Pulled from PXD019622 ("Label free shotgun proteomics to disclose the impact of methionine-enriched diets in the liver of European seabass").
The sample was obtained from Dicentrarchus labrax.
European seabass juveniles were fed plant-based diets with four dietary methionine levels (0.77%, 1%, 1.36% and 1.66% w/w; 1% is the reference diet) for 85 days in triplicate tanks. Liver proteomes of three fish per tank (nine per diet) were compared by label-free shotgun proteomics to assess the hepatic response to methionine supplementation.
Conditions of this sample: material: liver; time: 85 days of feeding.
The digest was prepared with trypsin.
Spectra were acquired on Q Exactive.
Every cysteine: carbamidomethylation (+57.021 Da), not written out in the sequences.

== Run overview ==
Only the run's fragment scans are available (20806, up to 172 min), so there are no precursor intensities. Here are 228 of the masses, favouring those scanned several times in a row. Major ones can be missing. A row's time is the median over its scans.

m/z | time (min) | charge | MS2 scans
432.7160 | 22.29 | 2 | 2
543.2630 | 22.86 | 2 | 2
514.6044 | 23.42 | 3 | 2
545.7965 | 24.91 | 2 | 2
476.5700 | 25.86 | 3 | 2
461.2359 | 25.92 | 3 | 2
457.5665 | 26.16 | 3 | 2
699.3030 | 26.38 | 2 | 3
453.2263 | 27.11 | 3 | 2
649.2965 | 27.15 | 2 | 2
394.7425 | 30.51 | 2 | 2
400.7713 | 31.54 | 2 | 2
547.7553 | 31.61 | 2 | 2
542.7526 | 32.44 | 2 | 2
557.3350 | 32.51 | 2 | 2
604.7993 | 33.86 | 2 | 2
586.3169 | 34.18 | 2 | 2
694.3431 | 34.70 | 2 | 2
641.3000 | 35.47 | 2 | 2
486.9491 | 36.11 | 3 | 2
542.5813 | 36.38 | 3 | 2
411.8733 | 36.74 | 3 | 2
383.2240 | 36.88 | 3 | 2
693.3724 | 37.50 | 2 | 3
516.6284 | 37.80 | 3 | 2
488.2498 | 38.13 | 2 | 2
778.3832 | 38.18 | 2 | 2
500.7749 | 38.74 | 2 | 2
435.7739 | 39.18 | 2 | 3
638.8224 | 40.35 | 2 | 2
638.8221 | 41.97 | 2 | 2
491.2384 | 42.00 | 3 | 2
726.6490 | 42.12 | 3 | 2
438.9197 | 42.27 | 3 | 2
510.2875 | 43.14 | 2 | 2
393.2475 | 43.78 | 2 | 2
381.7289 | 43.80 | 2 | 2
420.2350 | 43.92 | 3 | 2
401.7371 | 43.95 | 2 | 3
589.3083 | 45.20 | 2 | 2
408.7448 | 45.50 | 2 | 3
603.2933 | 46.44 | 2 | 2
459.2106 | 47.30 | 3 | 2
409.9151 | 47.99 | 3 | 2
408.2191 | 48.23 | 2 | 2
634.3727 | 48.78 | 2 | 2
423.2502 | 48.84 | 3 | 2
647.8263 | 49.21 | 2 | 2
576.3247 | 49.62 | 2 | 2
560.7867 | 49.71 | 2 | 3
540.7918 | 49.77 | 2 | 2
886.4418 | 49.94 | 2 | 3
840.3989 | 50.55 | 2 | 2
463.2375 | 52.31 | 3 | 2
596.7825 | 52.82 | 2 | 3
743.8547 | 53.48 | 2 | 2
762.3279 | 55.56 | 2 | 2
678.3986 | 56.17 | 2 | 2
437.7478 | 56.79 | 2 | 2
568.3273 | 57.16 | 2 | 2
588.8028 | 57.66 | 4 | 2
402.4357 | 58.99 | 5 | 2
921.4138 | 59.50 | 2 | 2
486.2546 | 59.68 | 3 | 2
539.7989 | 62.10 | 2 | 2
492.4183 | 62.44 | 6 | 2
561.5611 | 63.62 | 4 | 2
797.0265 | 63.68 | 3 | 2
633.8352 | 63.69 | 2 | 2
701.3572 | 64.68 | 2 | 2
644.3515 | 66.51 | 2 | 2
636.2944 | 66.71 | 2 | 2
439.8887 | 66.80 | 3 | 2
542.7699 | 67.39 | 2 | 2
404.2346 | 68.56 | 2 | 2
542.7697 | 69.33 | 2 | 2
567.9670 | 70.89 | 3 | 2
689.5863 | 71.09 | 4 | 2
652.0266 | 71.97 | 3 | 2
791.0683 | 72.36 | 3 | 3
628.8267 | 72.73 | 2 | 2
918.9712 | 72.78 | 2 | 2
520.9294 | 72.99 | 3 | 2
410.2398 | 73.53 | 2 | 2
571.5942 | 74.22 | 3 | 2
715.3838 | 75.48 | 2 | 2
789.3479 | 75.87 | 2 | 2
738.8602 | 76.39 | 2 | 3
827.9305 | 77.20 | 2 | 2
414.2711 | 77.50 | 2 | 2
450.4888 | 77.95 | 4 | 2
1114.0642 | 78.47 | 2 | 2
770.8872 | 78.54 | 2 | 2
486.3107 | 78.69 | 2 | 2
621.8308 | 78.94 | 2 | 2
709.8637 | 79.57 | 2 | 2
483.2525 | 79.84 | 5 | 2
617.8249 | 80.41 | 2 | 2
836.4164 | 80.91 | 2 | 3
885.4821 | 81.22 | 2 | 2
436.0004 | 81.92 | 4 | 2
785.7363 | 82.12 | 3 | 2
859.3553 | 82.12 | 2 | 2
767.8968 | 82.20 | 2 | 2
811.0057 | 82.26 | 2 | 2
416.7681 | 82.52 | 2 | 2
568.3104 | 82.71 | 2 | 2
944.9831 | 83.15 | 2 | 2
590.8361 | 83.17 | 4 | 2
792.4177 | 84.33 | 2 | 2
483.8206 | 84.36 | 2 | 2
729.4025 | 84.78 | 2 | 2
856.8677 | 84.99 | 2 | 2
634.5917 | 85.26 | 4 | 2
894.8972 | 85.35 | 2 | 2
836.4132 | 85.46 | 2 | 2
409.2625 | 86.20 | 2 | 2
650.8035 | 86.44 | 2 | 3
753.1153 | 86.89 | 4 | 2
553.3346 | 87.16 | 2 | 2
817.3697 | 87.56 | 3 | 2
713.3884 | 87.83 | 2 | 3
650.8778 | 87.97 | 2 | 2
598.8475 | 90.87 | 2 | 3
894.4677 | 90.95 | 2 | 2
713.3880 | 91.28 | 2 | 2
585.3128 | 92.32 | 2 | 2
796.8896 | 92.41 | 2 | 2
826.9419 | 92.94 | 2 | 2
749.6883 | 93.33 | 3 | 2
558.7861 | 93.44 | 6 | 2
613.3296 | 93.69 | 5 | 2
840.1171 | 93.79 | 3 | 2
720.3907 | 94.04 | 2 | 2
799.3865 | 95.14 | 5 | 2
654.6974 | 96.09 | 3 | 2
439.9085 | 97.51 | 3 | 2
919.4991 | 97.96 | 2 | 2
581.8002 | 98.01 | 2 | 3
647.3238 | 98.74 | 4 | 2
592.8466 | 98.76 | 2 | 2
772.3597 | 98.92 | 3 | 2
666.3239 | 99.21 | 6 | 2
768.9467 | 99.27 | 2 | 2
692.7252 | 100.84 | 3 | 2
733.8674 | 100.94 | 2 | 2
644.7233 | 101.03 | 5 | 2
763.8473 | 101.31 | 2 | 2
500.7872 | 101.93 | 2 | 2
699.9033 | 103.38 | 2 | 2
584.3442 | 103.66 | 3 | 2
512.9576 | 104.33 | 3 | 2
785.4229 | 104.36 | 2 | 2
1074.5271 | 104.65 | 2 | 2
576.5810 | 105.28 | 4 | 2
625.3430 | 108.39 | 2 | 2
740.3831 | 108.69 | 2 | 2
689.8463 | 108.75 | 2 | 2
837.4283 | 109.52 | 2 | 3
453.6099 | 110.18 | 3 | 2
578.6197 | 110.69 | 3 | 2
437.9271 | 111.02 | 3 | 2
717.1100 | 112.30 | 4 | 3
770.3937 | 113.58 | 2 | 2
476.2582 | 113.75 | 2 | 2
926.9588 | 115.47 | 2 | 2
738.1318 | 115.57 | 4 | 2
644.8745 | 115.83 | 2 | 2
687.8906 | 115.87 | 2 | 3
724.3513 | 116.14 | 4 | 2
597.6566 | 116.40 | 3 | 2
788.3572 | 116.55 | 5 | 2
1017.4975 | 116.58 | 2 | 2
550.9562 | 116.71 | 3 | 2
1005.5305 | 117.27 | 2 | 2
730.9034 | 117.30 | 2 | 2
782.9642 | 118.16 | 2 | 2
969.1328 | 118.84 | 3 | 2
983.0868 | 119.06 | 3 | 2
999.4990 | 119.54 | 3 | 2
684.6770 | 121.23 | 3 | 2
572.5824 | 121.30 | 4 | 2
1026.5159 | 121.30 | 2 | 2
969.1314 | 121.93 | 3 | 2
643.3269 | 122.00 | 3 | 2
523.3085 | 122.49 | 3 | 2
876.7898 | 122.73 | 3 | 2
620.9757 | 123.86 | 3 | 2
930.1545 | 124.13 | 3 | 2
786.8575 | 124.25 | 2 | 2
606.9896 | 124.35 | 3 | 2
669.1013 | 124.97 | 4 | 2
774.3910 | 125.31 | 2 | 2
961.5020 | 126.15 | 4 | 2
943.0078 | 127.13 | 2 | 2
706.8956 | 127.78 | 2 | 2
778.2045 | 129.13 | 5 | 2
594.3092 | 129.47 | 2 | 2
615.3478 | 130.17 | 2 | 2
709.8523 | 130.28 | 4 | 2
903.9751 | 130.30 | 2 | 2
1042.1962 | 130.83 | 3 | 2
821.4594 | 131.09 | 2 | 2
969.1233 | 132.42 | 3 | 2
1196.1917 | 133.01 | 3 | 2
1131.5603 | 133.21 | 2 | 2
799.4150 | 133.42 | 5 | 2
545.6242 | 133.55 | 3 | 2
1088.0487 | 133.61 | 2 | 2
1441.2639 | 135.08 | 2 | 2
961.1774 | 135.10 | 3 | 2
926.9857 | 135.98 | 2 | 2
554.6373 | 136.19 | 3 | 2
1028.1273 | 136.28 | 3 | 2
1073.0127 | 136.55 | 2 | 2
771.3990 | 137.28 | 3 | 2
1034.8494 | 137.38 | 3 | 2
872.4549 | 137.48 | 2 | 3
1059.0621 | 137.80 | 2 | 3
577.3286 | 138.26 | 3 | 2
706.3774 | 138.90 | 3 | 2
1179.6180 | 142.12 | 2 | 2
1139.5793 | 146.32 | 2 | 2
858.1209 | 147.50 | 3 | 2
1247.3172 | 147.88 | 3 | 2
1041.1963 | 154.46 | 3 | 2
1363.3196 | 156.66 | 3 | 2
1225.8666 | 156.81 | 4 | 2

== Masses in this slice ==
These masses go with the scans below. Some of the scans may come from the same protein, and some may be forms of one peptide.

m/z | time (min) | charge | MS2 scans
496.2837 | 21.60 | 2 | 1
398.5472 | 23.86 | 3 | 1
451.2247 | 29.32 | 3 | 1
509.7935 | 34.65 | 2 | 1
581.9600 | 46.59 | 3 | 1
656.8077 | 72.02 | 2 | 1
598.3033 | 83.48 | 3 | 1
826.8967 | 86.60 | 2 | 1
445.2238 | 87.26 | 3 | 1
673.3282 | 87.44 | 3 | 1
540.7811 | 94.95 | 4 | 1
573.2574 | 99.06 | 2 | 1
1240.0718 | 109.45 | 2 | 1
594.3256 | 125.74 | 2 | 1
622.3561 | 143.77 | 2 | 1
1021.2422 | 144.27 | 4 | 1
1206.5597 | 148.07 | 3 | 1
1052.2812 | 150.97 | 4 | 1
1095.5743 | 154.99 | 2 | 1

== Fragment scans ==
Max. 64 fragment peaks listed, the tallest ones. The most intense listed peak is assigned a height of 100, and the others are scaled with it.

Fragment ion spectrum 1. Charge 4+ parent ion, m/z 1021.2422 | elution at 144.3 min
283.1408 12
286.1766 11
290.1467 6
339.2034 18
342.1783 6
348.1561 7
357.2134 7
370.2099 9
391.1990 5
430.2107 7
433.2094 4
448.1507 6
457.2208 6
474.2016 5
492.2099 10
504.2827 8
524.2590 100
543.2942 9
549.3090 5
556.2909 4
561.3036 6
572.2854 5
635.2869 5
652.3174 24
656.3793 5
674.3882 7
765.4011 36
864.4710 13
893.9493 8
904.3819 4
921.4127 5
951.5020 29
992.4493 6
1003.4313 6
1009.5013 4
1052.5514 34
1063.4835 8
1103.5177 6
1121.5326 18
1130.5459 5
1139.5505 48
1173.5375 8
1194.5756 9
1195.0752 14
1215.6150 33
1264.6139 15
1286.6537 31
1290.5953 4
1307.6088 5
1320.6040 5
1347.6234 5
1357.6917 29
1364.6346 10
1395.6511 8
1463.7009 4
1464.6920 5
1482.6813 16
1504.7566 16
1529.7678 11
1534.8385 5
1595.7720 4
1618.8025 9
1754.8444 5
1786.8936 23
Peak identities:
- 290.1467: y2 +DR
- 524.2590: y4 +PH
- 652.3174: y5 +Q
- 765.4011: y6 +L
- 864.4710: y7 +V
- 951.5020: y8 +S
- 1052.5514: y9 +T
- 1215.6150: y10 +Y
- 1286.6537: y11 +A
- 1357.6917: y12 +A
- 1504.7566: y13 +F
- 1618.8025: y14 +N
- 1786.8936: y16 +PA
- 893.9493: y16++
- 1009.5013: y19++ +SGS
- 1139.5505: y21++ +PY
- 286.1766: b3 +ALT
- 357.2134: b4 +A
- 504.2827: b5 +F
- 561.3036: b6 +G
- 674.3882: b7 +L
- 1121.5326: b11
- 1307.6088: b12 +W
- 1364.6346: b13 +G
- 1463.7009: b14 +V
- 635.2869: y5-NH3
- 1130.5459: y21-H2O++
- 1194.5756: y22-H2O++
- 1195.0752: y22-NH3++
- 339.2034: b4-H2O
- 543.2942: b6-H2O
- 656.3793: b7-H2O
- 1103.5177: b11-H2O
- 1290.5953: b12-NH3
- 283.1408: int PAN
- 342.1783: int NVQ
- 348.1561: int PYS
- 370.2099: int GVNV
- 430.2107: int PANF
- 433.2094: int FGLD
- 448.1507: int DSNM
- 457.2208: int WGVN
- 492.2099: int PYSGS
- 572.2854: int PANFAA
- 1464.6920: b14 M+1
Candidate peptides: {"ALTAFGLDSNMWGVNVQPYSGSPANFAAYTSVLQPHDR": "secure"}

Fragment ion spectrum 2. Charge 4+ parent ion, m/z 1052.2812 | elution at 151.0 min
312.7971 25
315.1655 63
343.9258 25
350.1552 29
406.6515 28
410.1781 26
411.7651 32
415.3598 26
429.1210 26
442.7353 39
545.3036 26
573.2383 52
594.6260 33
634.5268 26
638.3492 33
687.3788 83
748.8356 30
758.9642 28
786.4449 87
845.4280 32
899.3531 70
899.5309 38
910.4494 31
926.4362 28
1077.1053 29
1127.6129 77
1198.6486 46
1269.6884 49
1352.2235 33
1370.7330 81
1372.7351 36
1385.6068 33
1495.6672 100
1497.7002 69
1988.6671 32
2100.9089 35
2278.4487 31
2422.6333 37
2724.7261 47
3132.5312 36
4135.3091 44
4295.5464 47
Peak identities: no ion series assigned
Candidate peptides: unassigned

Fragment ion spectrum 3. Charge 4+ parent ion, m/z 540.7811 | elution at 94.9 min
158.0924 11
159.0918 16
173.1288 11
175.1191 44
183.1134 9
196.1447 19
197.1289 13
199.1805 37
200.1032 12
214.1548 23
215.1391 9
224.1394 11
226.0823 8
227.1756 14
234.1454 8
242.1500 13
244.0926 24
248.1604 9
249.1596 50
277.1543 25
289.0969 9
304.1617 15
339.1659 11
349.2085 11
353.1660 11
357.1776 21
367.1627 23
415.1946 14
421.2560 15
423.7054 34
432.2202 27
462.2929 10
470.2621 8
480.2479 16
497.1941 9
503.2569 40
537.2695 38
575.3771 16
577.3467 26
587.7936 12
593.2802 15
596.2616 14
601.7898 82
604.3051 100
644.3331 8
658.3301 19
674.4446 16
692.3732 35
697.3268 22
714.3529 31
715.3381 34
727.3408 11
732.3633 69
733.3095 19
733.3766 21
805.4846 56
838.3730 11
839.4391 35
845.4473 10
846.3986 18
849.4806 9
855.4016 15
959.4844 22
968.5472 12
Peak identities:
- 175.1191: y1 +R
- 304.1617: y2 +E
- 432.2202: y3 +Q
- 503.2569: y4 +A
- 604.3051: y5 +T
- 732.3633: y6 +Q
- 845.4473: y7 +I
- 289.0969: b2 +CQ
- 497.1941: b4 +HA
- 596.2616: b5 +V
- 367.1627: b6++ +H
- 846.3986: b7 +L
- 423.7054: b7++
- 959.4844: b8 +I
- 480.2479: b8++
- 537.2695: b9++ +N
- 601.7898: b10++ +E
- 658.3301: b11++ +L
- 158.0924: y1-NH3
- 415.1946: y3-NH3
- 714.3529: y6-H2O
- 715.3381: y6-NH3
- 593.2802: b10-NH3++
- 199.1805: int LI-CO
- 200.1032: int AQ
- 214.1548: int IQ-CO
- 226.0823: int NE-H2O
- 227.1756: int LI
- 242.1500: int IQ
- 244.0926: int NE
- 339.1659: int INE-H2O
- 357.1776: int INE
- 421.2560: int AVHL
- 470.2621: int LINE
Candidate peptides: {"CQHAVHLINELIQTAQER": "secure"}
Likely interfering peptide: LYMVLITTK, charge 2, m/z 541.32; its peaks: y2 248.1604, b2 277.1543, y3 349.2085, y4 462.2929, y5 575.3771, y6 674.4446, y7 805.4846, y8 968.5472

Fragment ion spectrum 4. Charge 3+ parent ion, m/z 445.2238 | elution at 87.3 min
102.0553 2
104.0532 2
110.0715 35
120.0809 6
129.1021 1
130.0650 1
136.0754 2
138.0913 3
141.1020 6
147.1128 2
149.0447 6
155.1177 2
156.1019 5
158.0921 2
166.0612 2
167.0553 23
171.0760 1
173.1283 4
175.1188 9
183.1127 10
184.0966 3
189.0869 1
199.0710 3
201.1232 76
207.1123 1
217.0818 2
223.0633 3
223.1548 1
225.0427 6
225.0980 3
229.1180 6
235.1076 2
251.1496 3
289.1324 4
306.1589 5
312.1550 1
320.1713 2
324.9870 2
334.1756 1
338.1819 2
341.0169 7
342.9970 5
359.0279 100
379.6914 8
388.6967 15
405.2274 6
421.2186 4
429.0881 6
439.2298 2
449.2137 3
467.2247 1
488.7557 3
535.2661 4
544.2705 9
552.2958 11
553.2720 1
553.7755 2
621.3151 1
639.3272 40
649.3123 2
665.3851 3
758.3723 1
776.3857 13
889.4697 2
Peak identities: no ion series assigned
Candidate peptides: no confident match

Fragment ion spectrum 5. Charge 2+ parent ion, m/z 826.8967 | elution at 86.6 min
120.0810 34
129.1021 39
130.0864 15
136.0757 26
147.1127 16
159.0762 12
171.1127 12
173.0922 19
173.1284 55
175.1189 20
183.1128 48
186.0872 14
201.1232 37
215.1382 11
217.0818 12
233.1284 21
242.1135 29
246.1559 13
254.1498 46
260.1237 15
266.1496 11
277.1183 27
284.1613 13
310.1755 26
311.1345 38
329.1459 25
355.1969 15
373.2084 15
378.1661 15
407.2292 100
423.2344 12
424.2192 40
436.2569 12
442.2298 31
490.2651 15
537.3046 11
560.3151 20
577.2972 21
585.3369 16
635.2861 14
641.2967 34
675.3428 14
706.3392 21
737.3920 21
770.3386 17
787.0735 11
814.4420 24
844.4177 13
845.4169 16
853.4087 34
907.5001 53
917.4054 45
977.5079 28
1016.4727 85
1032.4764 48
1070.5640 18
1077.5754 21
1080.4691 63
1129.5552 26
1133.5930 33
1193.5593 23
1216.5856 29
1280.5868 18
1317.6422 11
Peak identities:
- 147.1127: y1 +K
- 310.1755: y2 +Y
- 407.2292: y3 +P
- 641.2967: y5 +SM[Oxidation]
- 770.3386: y6 +E
- 917.4054: y7 +F
- 1080.4691: y8 +Y
- 1193.5593: y9 +I
- 1280.5868: y10 +S
- 201.1232: b2 +IS
- 373.2084: b4 +AT
- 129.1021: y1-H2O
- 130.0864: y1-NH3
- 490.2651: y4-CH4SO
- 577.2972: y5-CH4SO
- 706.3392: y6-CH4SO
- 853.4087: y7-CH4SO
- 1016.4727: y8-CH4SO
- 1129.5552: y9-CH4SO
- 1216.5856: y10-CH4SO
- 1317.6422: y11-CH4SO
- 183.1128: b2-H2O
- 254.1498: b3-H2O
- 355.1969: b4-H2O
- 442.2298: b5-H2O
- 173.1284: a2
- 242.1135: int SAT-H2O
- 260.1237: int SAT
- 120.0810: imm(F)
- 136.0757: imm(Y)
Candidate peptides: {"ISATSIYFESM[Oxidation]PYK": "secure"}

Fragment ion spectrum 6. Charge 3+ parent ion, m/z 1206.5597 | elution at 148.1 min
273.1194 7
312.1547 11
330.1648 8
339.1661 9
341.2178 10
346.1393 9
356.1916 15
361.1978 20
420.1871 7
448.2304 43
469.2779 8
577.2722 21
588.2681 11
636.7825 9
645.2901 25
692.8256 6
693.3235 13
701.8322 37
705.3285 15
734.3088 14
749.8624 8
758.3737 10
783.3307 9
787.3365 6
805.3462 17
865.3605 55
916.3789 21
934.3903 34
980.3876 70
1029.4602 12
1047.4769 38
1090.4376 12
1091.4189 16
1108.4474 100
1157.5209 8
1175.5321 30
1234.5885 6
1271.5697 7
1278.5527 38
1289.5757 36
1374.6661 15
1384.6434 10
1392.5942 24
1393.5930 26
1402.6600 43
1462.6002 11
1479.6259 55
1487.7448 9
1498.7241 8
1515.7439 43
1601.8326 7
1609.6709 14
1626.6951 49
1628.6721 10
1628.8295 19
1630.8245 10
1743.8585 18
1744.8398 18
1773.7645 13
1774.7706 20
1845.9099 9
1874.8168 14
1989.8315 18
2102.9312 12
Peak identities: no ion series assigned
Candidate peptides: unknown

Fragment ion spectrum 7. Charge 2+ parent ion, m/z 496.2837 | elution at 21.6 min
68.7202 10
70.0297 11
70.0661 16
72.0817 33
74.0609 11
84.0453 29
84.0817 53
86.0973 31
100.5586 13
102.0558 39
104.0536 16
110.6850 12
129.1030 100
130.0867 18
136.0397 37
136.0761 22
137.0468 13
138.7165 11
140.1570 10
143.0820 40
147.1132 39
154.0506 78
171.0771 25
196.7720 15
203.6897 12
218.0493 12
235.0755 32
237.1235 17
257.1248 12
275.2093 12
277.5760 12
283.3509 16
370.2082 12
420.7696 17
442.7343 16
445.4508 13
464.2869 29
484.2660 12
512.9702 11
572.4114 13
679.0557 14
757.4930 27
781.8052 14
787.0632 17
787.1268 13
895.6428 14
Peak identities:
- 147.1132: y1 +K
- 275.2093: y2 +K
- 572.4114: y5 +ALL
- 757.4930: y7 +AN
- 235.0755: b2 +SM[Oxidation]
- 129.1030: y1-H2O
- 130.0867: y1-NH3
- 171.0771: b2-CH4SO
- 464.2869: parent-CH4SO++
- 84.0817: imm(K-NH3)
- 86.0973: imm(L/I)
- 104.0536: imm(M)
Candidate peptides: {"SM[Oxidation]ANALLKK": "secure"}

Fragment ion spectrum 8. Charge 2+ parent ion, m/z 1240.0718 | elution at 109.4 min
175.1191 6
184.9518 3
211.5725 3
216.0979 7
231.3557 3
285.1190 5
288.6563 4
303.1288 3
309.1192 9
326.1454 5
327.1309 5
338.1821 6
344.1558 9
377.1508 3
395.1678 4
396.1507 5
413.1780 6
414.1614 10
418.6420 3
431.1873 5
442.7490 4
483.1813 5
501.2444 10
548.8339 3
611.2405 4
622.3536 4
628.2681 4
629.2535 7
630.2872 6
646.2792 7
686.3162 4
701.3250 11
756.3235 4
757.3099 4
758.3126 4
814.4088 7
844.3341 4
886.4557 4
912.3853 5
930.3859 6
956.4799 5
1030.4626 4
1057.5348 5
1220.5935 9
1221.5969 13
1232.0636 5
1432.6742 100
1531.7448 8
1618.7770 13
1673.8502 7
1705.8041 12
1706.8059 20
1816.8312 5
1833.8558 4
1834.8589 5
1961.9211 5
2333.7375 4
Peak identities:
- 175.1191: y1 +R
- 338.1821: y2 +Y
- 501.2444: y3 +Y
- 630.2872: y4 +E
- 701.3250: y5 +A
- 814.4088: y6 +L
- 956.4799: y8 +AA
- 1057.5348: y9 +T
- 1220.5935: y10 +Y
- 1432.6742: y12 +PD
- 1531.7448: y13 +V
- 1618.7770: y14 +S
- 1705.8041: y15 +S
- 1833.8558: y16 +Q
- 1961.9211: y17 +Q
- 216.0979: b2 +QS
- 344.1558: b3 +Q
- 431.1873: b4 +S
- 646.2792: b6 +SQ
- 1816.8312: y16-NH3
- 326.1454: b3-H2O
- 327.1309: b3-NH3
- 413.1780: b4-H2O
- 414.1614: b4-NH3
- 628.2681: b6-H2O
- 629.2535: b6-NH3
- 756.3235: b7-H2O
- 757.3099: b7-NH3
- 930.3859: b9-H2O
- 285.1190: int SQS-H2O
- 303.1288: int SQS
- 1221.5969: y10 M+1
- 1706.8059: y15 M+1
- 1834.8589: y16 M+1
Candidate peptides: {"QSQSSQQSSVPDYTAALAEYYR": "secure"}

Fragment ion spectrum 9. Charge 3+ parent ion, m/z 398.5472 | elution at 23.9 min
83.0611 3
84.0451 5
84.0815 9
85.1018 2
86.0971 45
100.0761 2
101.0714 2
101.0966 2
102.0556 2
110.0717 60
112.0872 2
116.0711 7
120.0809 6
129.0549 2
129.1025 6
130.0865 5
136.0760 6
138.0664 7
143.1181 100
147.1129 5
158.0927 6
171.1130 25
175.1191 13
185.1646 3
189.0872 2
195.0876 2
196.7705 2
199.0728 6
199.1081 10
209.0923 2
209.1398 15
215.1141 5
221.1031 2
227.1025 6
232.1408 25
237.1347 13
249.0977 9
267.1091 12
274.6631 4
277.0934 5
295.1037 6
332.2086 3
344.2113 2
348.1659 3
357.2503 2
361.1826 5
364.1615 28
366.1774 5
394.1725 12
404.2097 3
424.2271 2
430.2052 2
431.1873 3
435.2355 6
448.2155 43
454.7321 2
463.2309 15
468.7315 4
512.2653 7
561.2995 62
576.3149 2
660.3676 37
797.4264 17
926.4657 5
Peak identities:
- 175.1191: y1 +R
- 232.1408: y2 +G
- 361.1826: y3 +E
- 448.2155: y4 +S
- 561.2995: y5 +I
- 660.3676: y6 +V
- 797.4264: y7 +H
- 926.4657: y8 +E
- 512.2653: y9++ +P
- 171.1130: b2 +AV
- 158.0927: y1-NH3
- 215.1141: y2-NH3
- 430.2052: y4-H2O
- 431.1873: y4-NH3
- 454.7321: y8-H2O++
- 143.1181: a2
- 199.1081: int PE-CO
- 209.0923: int PE-H2O
- 209.1398: int HV-CO
- 227.1025: int PE
- 237.1347: int HV
- 249.0977: int EH-H2O
- 267.1091: int EH
- 348.1659: int EHV-H2O
- 364.1615: int PEH
- 366.1774: int EHV
- 463.2309: int VPEH
- 576.3149: int PEHVI
- 84.0451: imm(E-H2O)
- 86.0971: imm(L/I)
- 102.0556: imm(E)
- 110.0717: imm(H)
- 112.0872: imm(R-NH3)
Candidate peptides: {"AVPEHVISEGR": "secure"}

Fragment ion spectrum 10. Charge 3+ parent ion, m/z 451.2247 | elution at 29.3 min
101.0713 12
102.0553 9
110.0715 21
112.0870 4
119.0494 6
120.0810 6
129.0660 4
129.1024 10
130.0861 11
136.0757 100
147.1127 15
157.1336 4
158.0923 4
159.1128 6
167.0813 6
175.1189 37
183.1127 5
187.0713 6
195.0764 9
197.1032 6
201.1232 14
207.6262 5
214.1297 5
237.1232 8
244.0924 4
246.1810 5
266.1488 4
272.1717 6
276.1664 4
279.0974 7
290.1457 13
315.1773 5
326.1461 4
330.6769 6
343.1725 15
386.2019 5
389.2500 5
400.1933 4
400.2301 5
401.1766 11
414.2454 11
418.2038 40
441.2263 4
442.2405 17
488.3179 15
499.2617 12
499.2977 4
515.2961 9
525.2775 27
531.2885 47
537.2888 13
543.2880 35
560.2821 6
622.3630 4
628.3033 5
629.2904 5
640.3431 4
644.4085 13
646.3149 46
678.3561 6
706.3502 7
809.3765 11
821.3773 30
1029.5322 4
Peak identities:
- 175.1189: y1 +R
- 290.1457: y2 +D
- 418.2038: y3 +Q
- 531.2885: y4 +L
- 266.1488: y4++
- 646.3149: y5 +D
- 809.3765: y6 +Y
- 214.1297: b2 +GR
- 343.1725: b3 +E
- 442.2405: b4 +V
- 543.2880: b5 +T
- 706.3502: b6 +Y
- 821.3773: b7 +D
- 158.0923: y1-NH3
- 400.1933: y3-H2O
- 401.1766: y3-NH3
- 628.3033: y5-H2O
- 629.2904: y5-NH3
- 197.1032: b2-NH3
- 326.1461: b3-NH3
- 525.2775: b5-H2O
- 315.1773: a3
- 414.2454: a4
- 515.2961: a5
- 678.3561: a6
- 183.1127: int VT-H2O
- 201.1232: int VT
- 244.0924: int QD
- 279.0974: int YD
- 101.0713: imm(Q)
- 102.0553: imm(E)
- 112.0870: imm(R-NH3)
- 136.0757: imm(Y)
Candidate peptides: {"GREVTYDLQDR": "secure"}

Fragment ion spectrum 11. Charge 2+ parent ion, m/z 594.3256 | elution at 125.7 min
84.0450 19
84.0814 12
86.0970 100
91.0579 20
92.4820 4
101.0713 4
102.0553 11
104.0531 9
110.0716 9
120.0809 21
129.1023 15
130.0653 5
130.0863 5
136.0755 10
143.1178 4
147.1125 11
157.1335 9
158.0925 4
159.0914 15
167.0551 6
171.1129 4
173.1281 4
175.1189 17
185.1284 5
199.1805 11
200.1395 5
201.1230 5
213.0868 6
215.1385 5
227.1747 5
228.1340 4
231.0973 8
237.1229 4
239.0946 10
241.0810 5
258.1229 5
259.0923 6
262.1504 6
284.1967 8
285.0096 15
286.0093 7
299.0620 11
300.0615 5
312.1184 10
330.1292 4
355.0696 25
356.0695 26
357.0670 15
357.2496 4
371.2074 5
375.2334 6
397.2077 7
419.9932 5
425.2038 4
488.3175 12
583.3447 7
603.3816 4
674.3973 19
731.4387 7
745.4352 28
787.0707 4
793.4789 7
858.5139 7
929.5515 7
Peak identities:
- 175.1189: y1 +R
- 262.1504: y2 +S
- 375.2334: y3 +L
- 488.3175: y4 +L
- 674.3973: y5 +W
- 745.4352: y6 +A
- 858.5139: y7 +I
- 929.5515: y8 +A
- 259.0923: b2 +EE
- 330.1292: b3 +A
- 158.0925: y1-NH3
- 241.0810: b2-H2O
- 312.1184: b3-H2O
- 425.2038: b4-H2O
- 102.0553: a1
- 231.0973: a2
- 157.1335: int AI-CO
- 173.1281: int LS-CO
- 185.1284: int AI
- 199.1805: int LL-CO
- 201.1230: int LS
- 227.1747: int LL
- 258.1229: int AW
- 371.2074: int IAW
- 84.0450: imm(E-H2O)
- 86.0970: imm(L/I)
- 159.0914: imm(W)
Candidate peptides: {"EEAIAWLLSR": "secure"}

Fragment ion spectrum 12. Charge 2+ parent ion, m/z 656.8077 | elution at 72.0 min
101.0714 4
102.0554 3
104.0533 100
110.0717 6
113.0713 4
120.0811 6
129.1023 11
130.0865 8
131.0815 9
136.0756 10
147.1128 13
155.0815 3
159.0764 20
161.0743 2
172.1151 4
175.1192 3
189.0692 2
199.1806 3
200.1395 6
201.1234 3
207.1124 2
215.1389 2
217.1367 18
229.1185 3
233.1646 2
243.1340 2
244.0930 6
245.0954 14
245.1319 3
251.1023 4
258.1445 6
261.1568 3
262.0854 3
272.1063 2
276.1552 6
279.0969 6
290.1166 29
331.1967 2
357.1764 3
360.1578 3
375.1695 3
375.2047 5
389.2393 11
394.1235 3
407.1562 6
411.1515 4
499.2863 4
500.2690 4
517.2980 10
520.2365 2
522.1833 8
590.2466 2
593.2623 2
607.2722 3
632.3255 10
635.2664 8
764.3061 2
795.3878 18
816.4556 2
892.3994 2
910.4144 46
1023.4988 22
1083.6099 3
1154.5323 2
Peak identities:
- 147.1128: y1 +K
- 276.1552: y2 +E
- 389.2393: y3 +L
- 517.2980: y4 +Q
- 632.3255: y5 +D
- 795.3878: y6 +Y
- 910.4144: y7 +D
- 1023.4988: y8 +I
- 1154.5323: y9 +M
- 159.0764: b2 +TG
- 290.1166: b3 +M
- 129.1023: y1-H2O
- 130.0865: y1-NH3
- 258.1445: y2-H2O
- 499.2863: y4-H2O
- 500.2690: y4-NH3
- 892.3994: y7-H2O
- 272.1063: b3-H2O
- 131.0815: a2
- 161.0743: int GM-CO
- 189.0692: int GM
- 201.1234: int ID-CO
- 215.1389: int LE-CO
- 217.1367: int MI-CO
- 229.1185: int ID
- 243.1340: int LE
- 244.0930: int DQ
- 245.1319: int MI
- 251.1023: int DY-CO
- 279.0969: int DY
- 357.1764: int DQL
- 360.1578: int MID
- 394.1235: int DYD
- 407.1562: int YDQ
- 520.2365: int YDQL
- 522.1833: int DYDQ
- 101.0714: imm(Q)
- 102.0554: imm(E)
- 104.0533: imm(M)
- 136.0756: imm(Y)
Candidate peptides: {"TGMIDYDQLEK": "secure"}

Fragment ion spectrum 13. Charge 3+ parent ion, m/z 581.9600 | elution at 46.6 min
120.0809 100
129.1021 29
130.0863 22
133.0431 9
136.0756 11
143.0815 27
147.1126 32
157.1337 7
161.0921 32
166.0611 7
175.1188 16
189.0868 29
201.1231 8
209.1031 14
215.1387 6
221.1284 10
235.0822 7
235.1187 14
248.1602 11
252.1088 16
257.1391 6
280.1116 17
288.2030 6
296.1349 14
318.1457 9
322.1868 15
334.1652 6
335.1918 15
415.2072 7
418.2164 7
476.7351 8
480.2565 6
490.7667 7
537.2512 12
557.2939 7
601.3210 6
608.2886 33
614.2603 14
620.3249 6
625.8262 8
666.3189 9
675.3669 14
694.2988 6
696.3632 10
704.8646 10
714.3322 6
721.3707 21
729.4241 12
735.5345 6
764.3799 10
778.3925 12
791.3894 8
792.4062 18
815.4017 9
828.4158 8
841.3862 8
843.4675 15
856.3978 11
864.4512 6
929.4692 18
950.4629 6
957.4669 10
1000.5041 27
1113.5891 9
Peak identities:
- 147.1126: y1 +K
- 248.1602: y2 +T
- 335.1918: y3 +S
- 537.2512: y5 +SD
- 608.2886: y6 +A
- 721.3707: y7 +L
- 792.4062: y8 +A
- 929.4692: y9 +H
- 1000.5041: y10 +A
- 1113.5891: y11 +L
- 557.2939: y11++
- 625.8262: y12++ +H
- 704.8646: y14++ +SA
- 778.3925: y15++ +F
- 189.0868: b2 +ST
- 815.4017: b8
- 476.7351: b9++ +H
- 129.1021: y1-H2O
- 130.0863: y1-NH3
- 296.1349: y6-NH3++
- 318.1457: b3-H2O
- 161.0921: a2
- 209.1031: int AH
- 322.1868: int AHL
- 120.0809: imm(F)
Candidate peptides: {"STFSAHLAHALASDSTK": "secure"}

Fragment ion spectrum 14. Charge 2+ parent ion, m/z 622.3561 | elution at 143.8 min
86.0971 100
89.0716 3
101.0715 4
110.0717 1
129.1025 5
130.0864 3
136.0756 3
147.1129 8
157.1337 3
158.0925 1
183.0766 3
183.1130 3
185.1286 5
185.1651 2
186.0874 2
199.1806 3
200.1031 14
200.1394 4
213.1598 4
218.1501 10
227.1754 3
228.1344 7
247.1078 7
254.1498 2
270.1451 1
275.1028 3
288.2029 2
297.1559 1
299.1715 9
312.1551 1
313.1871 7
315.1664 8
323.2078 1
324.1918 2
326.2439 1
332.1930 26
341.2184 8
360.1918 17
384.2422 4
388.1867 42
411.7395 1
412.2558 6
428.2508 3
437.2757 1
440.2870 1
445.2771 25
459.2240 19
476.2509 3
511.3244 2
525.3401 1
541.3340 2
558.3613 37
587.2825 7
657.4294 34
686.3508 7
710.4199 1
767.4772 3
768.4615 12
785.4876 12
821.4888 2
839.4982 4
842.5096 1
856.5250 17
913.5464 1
Peak identities:
- 147.1129: y1 +K
- 218.1501: y2 +A
- 332.1930: y3 +N
- 445.2771: y4 +L
- 558.3613: y5 +L
- 657.4294: y6 +V
- 785.4876: y7 +Q
- 856.5250: y8 +A
- 275.1028: b2 +[Gln->pyro-Glu]-QY
- 388.1867: b3 +I
- 459.2240: b4 +A
- 587.2825: b5 +Q
- 686.3508: b6 +V
- 129.1025: y1-H2O
- 130.0864: y1-NH3
- 200.1394: y2-H2O
- 315.1664: y3-NH3
- 428.2508: y4-NH3
- 541.3340: y5-NH3
- 768.4615: y7-NH3
- 839.4982: y8-NH3
- 247.1078: a2
- 360.1918: a3
- 157.1337: int IA-CO
- 158.0925: int NA-CO
- 185.1286: int IA
- 185.1651: int VL-CO
- 186.0874: int NA
- 199.1806: int LL-CO
- 200.1031: int AQ
- 213.1598: int VL
- 227.1754: int LL
- 228.1344: int QV
- 299.1715: int AQV
- 313.1871: int IAQ
- 326.2439: int VLL
- 341.2184: int QVL
- 412.2558: int IAQV
- 440.2870: int VLLN
- 476.2509: int YIAQ
- 86.0971: imm(L/I)
- 101.0715: imm(Q)
- 136.0756: imm(Y)
Candidate peptides: {"[Gln->pyro-Glu]-QYIAQVLLNAK": "secure"}

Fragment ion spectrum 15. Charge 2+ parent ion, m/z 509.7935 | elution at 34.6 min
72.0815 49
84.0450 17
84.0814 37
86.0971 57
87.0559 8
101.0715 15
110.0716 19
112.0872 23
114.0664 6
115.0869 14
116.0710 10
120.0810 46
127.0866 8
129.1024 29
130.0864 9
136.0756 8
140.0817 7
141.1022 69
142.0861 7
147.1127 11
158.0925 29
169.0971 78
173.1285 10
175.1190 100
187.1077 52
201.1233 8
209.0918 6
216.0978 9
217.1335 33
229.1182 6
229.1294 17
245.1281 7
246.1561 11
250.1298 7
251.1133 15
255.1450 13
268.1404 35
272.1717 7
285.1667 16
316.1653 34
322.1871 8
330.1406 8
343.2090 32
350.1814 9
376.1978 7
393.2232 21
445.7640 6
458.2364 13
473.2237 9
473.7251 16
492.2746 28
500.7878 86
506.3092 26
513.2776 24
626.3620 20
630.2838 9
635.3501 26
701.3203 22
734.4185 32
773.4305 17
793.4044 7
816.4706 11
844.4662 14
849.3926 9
Peak identities:
- 175.1190: y1 +R
- 246.1561: y2 +A
- 393.2232: y3 +F
- 506.3092: y4 +L
- 635.3501: y5 +E
- 734.4185: y6 +V
- 445.7640: y7++ +R
- 285.1667: b2 +QR
- 513.2776: b4 +VE
- 626.3620: b5 +L
- 773.4305: b6 +F
- 844.4662: b7 +A
- 158.0925: y1-NH3
- 229.1294: y2-NH3
- 376.1978: y3-NH3
- 268.1404: b2-NH3
- 101.0715: a1
- 816.4706: a7
- 500.7878: parent-H2O++
- 201.1233: int VE-CO
- 229.1182: int VE
- 72.0815: imm(V)
- 84.0450: imm(E-H2O)
- 86.0971: imm(L/I)
- 112.0872: imm(R-NH3)
- 120.0810: imm(F)
Candidate peptides: {"QRVELFAR": "secure"}

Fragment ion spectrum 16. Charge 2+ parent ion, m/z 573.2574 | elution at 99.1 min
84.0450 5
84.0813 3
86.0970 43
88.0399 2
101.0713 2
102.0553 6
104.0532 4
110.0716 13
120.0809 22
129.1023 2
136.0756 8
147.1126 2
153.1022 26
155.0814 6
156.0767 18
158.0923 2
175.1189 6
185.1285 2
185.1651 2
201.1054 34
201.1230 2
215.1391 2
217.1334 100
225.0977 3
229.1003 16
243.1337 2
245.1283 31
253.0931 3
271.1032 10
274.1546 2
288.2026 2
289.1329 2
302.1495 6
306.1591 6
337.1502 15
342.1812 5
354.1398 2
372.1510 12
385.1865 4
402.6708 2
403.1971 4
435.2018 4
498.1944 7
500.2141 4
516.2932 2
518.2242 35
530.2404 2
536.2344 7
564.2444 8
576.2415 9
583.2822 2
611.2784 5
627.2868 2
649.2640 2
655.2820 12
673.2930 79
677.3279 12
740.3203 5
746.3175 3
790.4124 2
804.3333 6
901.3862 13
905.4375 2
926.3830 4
Peak identities:
- 156.0767: y1 +H
- 271.1032: y2 +D
- 372.1510: y3 +T
- 576.2415: y5 +GF
- 673.2930: y6 +P
- 337.1502: y6++
- 804.3333: y7 +M
- 402.6708: y7++
- 901.3862: y8 +P
- 245.1283: b2 +PF
- 342.1812: b3 +P
- 253.0931: y2-H2O
- 354.1398: y3-H2O
- 655.2820: y6-H2O
- 217.1334: a2
- 155.0814: int PG
- 201.1054: int PM-CO
- 229.1003: int PM
- 302.1495: int PGF
- 403.1971: int PGFT
- 518.2242: int PGFTD
- 530.2404: int PMPGF
- 88.0399: imm(D)
- 104.0532: imm(M)
- 110.0716: imm(H)
- 120.0809: imm(F)
Candidate peptides: {"PFPMPGFTDH": "secure"}

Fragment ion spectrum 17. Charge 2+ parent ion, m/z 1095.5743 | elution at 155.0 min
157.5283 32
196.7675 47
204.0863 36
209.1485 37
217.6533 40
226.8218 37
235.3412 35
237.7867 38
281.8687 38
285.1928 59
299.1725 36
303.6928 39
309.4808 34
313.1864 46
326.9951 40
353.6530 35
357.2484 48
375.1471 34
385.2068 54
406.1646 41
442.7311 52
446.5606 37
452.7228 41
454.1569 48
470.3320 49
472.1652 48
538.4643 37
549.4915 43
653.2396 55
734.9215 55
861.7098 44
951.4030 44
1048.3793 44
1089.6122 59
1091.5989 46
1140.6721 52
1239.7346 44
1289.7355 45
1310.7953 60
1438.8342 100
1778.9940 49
Peak identities:
- 357.2484: y3 +LPK
- 470.3320: y4 +L
- 1140.6721: y10
- 1239.7346: y11 +V
- 1438.8342: y13 +QA
- 375.1471: b4
- 653.2396: b6 +DY
- 951.4030: b9 +VQA
- 472.1652: b5-H2O
- 299.1725: int VQA
Candidate peptides: {"SADTDYVQAVSNWLAVLLPK": "probable"}

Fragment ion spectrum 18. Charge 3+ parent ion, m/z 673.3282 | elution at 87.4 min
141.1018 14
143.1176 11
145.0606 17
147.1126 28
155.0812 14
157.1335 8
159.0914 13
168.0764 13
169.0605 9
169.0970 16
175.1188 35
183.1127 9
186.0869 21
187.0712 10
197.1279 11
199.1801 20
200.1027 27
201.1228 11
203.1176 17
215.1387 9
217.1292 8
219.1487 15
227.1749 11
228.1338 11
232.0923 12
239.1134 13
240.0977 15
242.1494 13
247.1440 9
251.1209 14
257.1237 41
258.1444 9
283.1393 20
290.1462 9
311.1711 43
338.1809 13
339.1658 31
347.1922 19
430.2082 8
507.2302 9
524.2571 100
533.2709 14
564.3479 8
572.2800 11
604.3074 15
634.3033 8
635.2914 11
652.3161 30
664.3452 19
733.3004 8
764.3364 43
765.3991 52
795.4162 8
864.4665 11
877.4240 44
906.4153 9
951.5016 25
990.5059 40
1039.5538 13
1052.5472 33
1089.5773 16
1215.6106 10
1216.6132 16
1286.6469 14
Relative to scan 1, the neutral mass is about 2063.98 Da lighter. Shared peaks include scan 1's y4, y5, y6, y7, y8, y9, y10 and y11.
Peak identities:
- 175.1188: y1 +R
- 290.1462: y2 +D
- 524.2571: y4 +PH
- 652.3161: y5 +Q
- 765.3991: y6 +L
- 864.4665: y7 +V
- 951.5016: y8 +S
- 1052.5472: y9 +T
- 1215.6106: y10 +Y
- 1286.6469: y11 +A
- 145.0606: b2 +SG
- 232.0923: b3 +S
- 507.2302: y4-NH3
- 634.3033: y5-H2O
- 635.2914: y5-NH3
- 283.1393: int PAN
- 430.2082: int PANF
- 572.2800: int PANFAA
Candidate peptides: {"SGSPANFAAYTSVLQPHDR": "secure"}

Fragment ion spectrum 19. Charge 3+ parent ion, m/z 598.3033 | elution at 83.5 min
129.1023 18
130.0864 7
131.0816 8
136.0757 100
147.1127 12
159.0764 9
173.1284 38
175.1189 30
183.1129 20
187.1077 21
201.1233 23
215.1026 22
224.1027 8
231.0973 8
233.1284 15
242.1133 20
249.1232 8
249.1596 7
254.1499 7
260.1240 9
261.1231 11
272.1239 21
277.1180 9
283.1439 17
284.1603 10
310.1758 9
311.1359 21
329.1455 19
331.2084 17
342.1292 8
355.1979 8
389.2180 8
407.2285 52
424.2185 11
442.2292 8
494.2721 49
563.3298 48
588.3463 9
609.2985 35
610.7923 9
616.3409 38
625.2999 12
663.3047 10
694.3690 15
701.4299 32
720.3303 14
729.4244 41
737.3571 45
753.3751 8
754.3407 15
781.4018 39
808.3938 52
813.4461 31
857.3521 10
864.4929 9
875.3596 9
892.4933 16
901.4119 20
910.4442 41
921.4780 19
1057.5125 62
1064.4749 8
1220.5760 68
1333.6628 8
Peak identities: no ion series assigned
Candidate peptides: unidentified
Part of the spectrum fits: VDATEETELAQDYGVR, charge 3, m/z 599.28; its peaks: y1 175.1189, b2 215.1026, y3 331.2084, y4 494.2721, y5 609.2985, y6 737.3571, y7 808.3938, b8 875.3596, y8 921.4780

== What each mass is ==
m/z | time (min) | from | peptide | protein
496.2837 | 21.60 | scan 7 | SM[Oxidation]ANALLKK | glycine hydroxymethyltransferase (A0A8C4H6A7)
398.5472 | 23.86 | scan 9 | AVPEHVISEGR | Sulfurtransferase (A0A8P4KQJ4)
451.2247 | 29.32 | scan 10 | GREVTYDLQDR | glycine hydroxymethyltransferase (A0A8C4H6A7)
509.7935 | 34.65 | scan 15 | QRVELFAR | glycine hydroxymethyltransferase (A0A8C4H6A7)
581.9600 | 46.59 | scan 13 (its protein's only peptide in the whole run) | STFSAHLAHALASDSTK | NUBP1 (rests on one peptide)
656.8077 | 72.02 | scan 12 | TGMIDYDQLEK | glycine hydroxymethyltransferase (A0A8C4H6A7)
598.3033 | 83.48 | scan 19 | unassigned | -
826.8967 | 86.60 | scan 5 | ISATSIYFESM[Oxidation]PYK | glycine hydroxymethyltransferase (A0A8C4H6A7)
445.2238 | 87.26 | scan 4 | unassigned | -
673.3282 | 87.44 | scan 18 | SGSPANFAAYTSVLQPHDR | glycine hydroxymethyltransferase (A0A8C4H6A7)
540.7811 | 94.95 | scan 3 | CQHAVHLINELIQTAQER | K Homology domain-containing protein (A0A8P4K8F4)
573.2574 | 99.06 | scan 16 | PFPMPGFTDH | glycine hydroxymethyltransferase (A0A8C4H6A7)
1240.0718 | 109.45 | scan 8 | QSQSSQQSSVPDYTAALAEYYR | K Homology domain-containing protein (A0A8P4K8F4)
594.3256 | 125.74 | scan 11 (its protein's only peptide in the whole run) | EEAIAWLLSR | ano10a (rests on one peptide)
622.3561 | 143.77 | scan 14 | [Gln->pyro-Glu]-QYIAQVLLNAK | glycine hydroxymethyltransferase (A0A8C4H6A7)
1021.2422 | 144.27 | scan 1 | ALTAFGLDSNMWGVNVQPYSGSPANFAAYTSVLQPHDR | glycine hydroxymethyltransferase (A0A8C4H6A7)
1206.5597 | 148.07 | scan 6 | unassigned | -
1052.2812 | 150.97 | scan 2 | unassigned | -
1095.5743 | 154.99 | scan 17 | SADTDYVQAVSNWLAVLLPK | glb1l

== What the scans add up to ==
- Scans 1, 5, 7, 10, 12, 14, 15, 16 and 18: 9 peptides of glycine hydroxymethyltransferase (LOC127377667, A0A8C4H6A7). These scans cover residues 122-159, 182-195, 200-210, 302-312, 347-366 and 485-502 of its 502 residues.
- Scans 3 and 8: 2 peptides of K Homology domain-containing protein (LOC127365047, A0A8P4K8F4). These scans cover residues 318-335 and 532-553 of its 567 residues.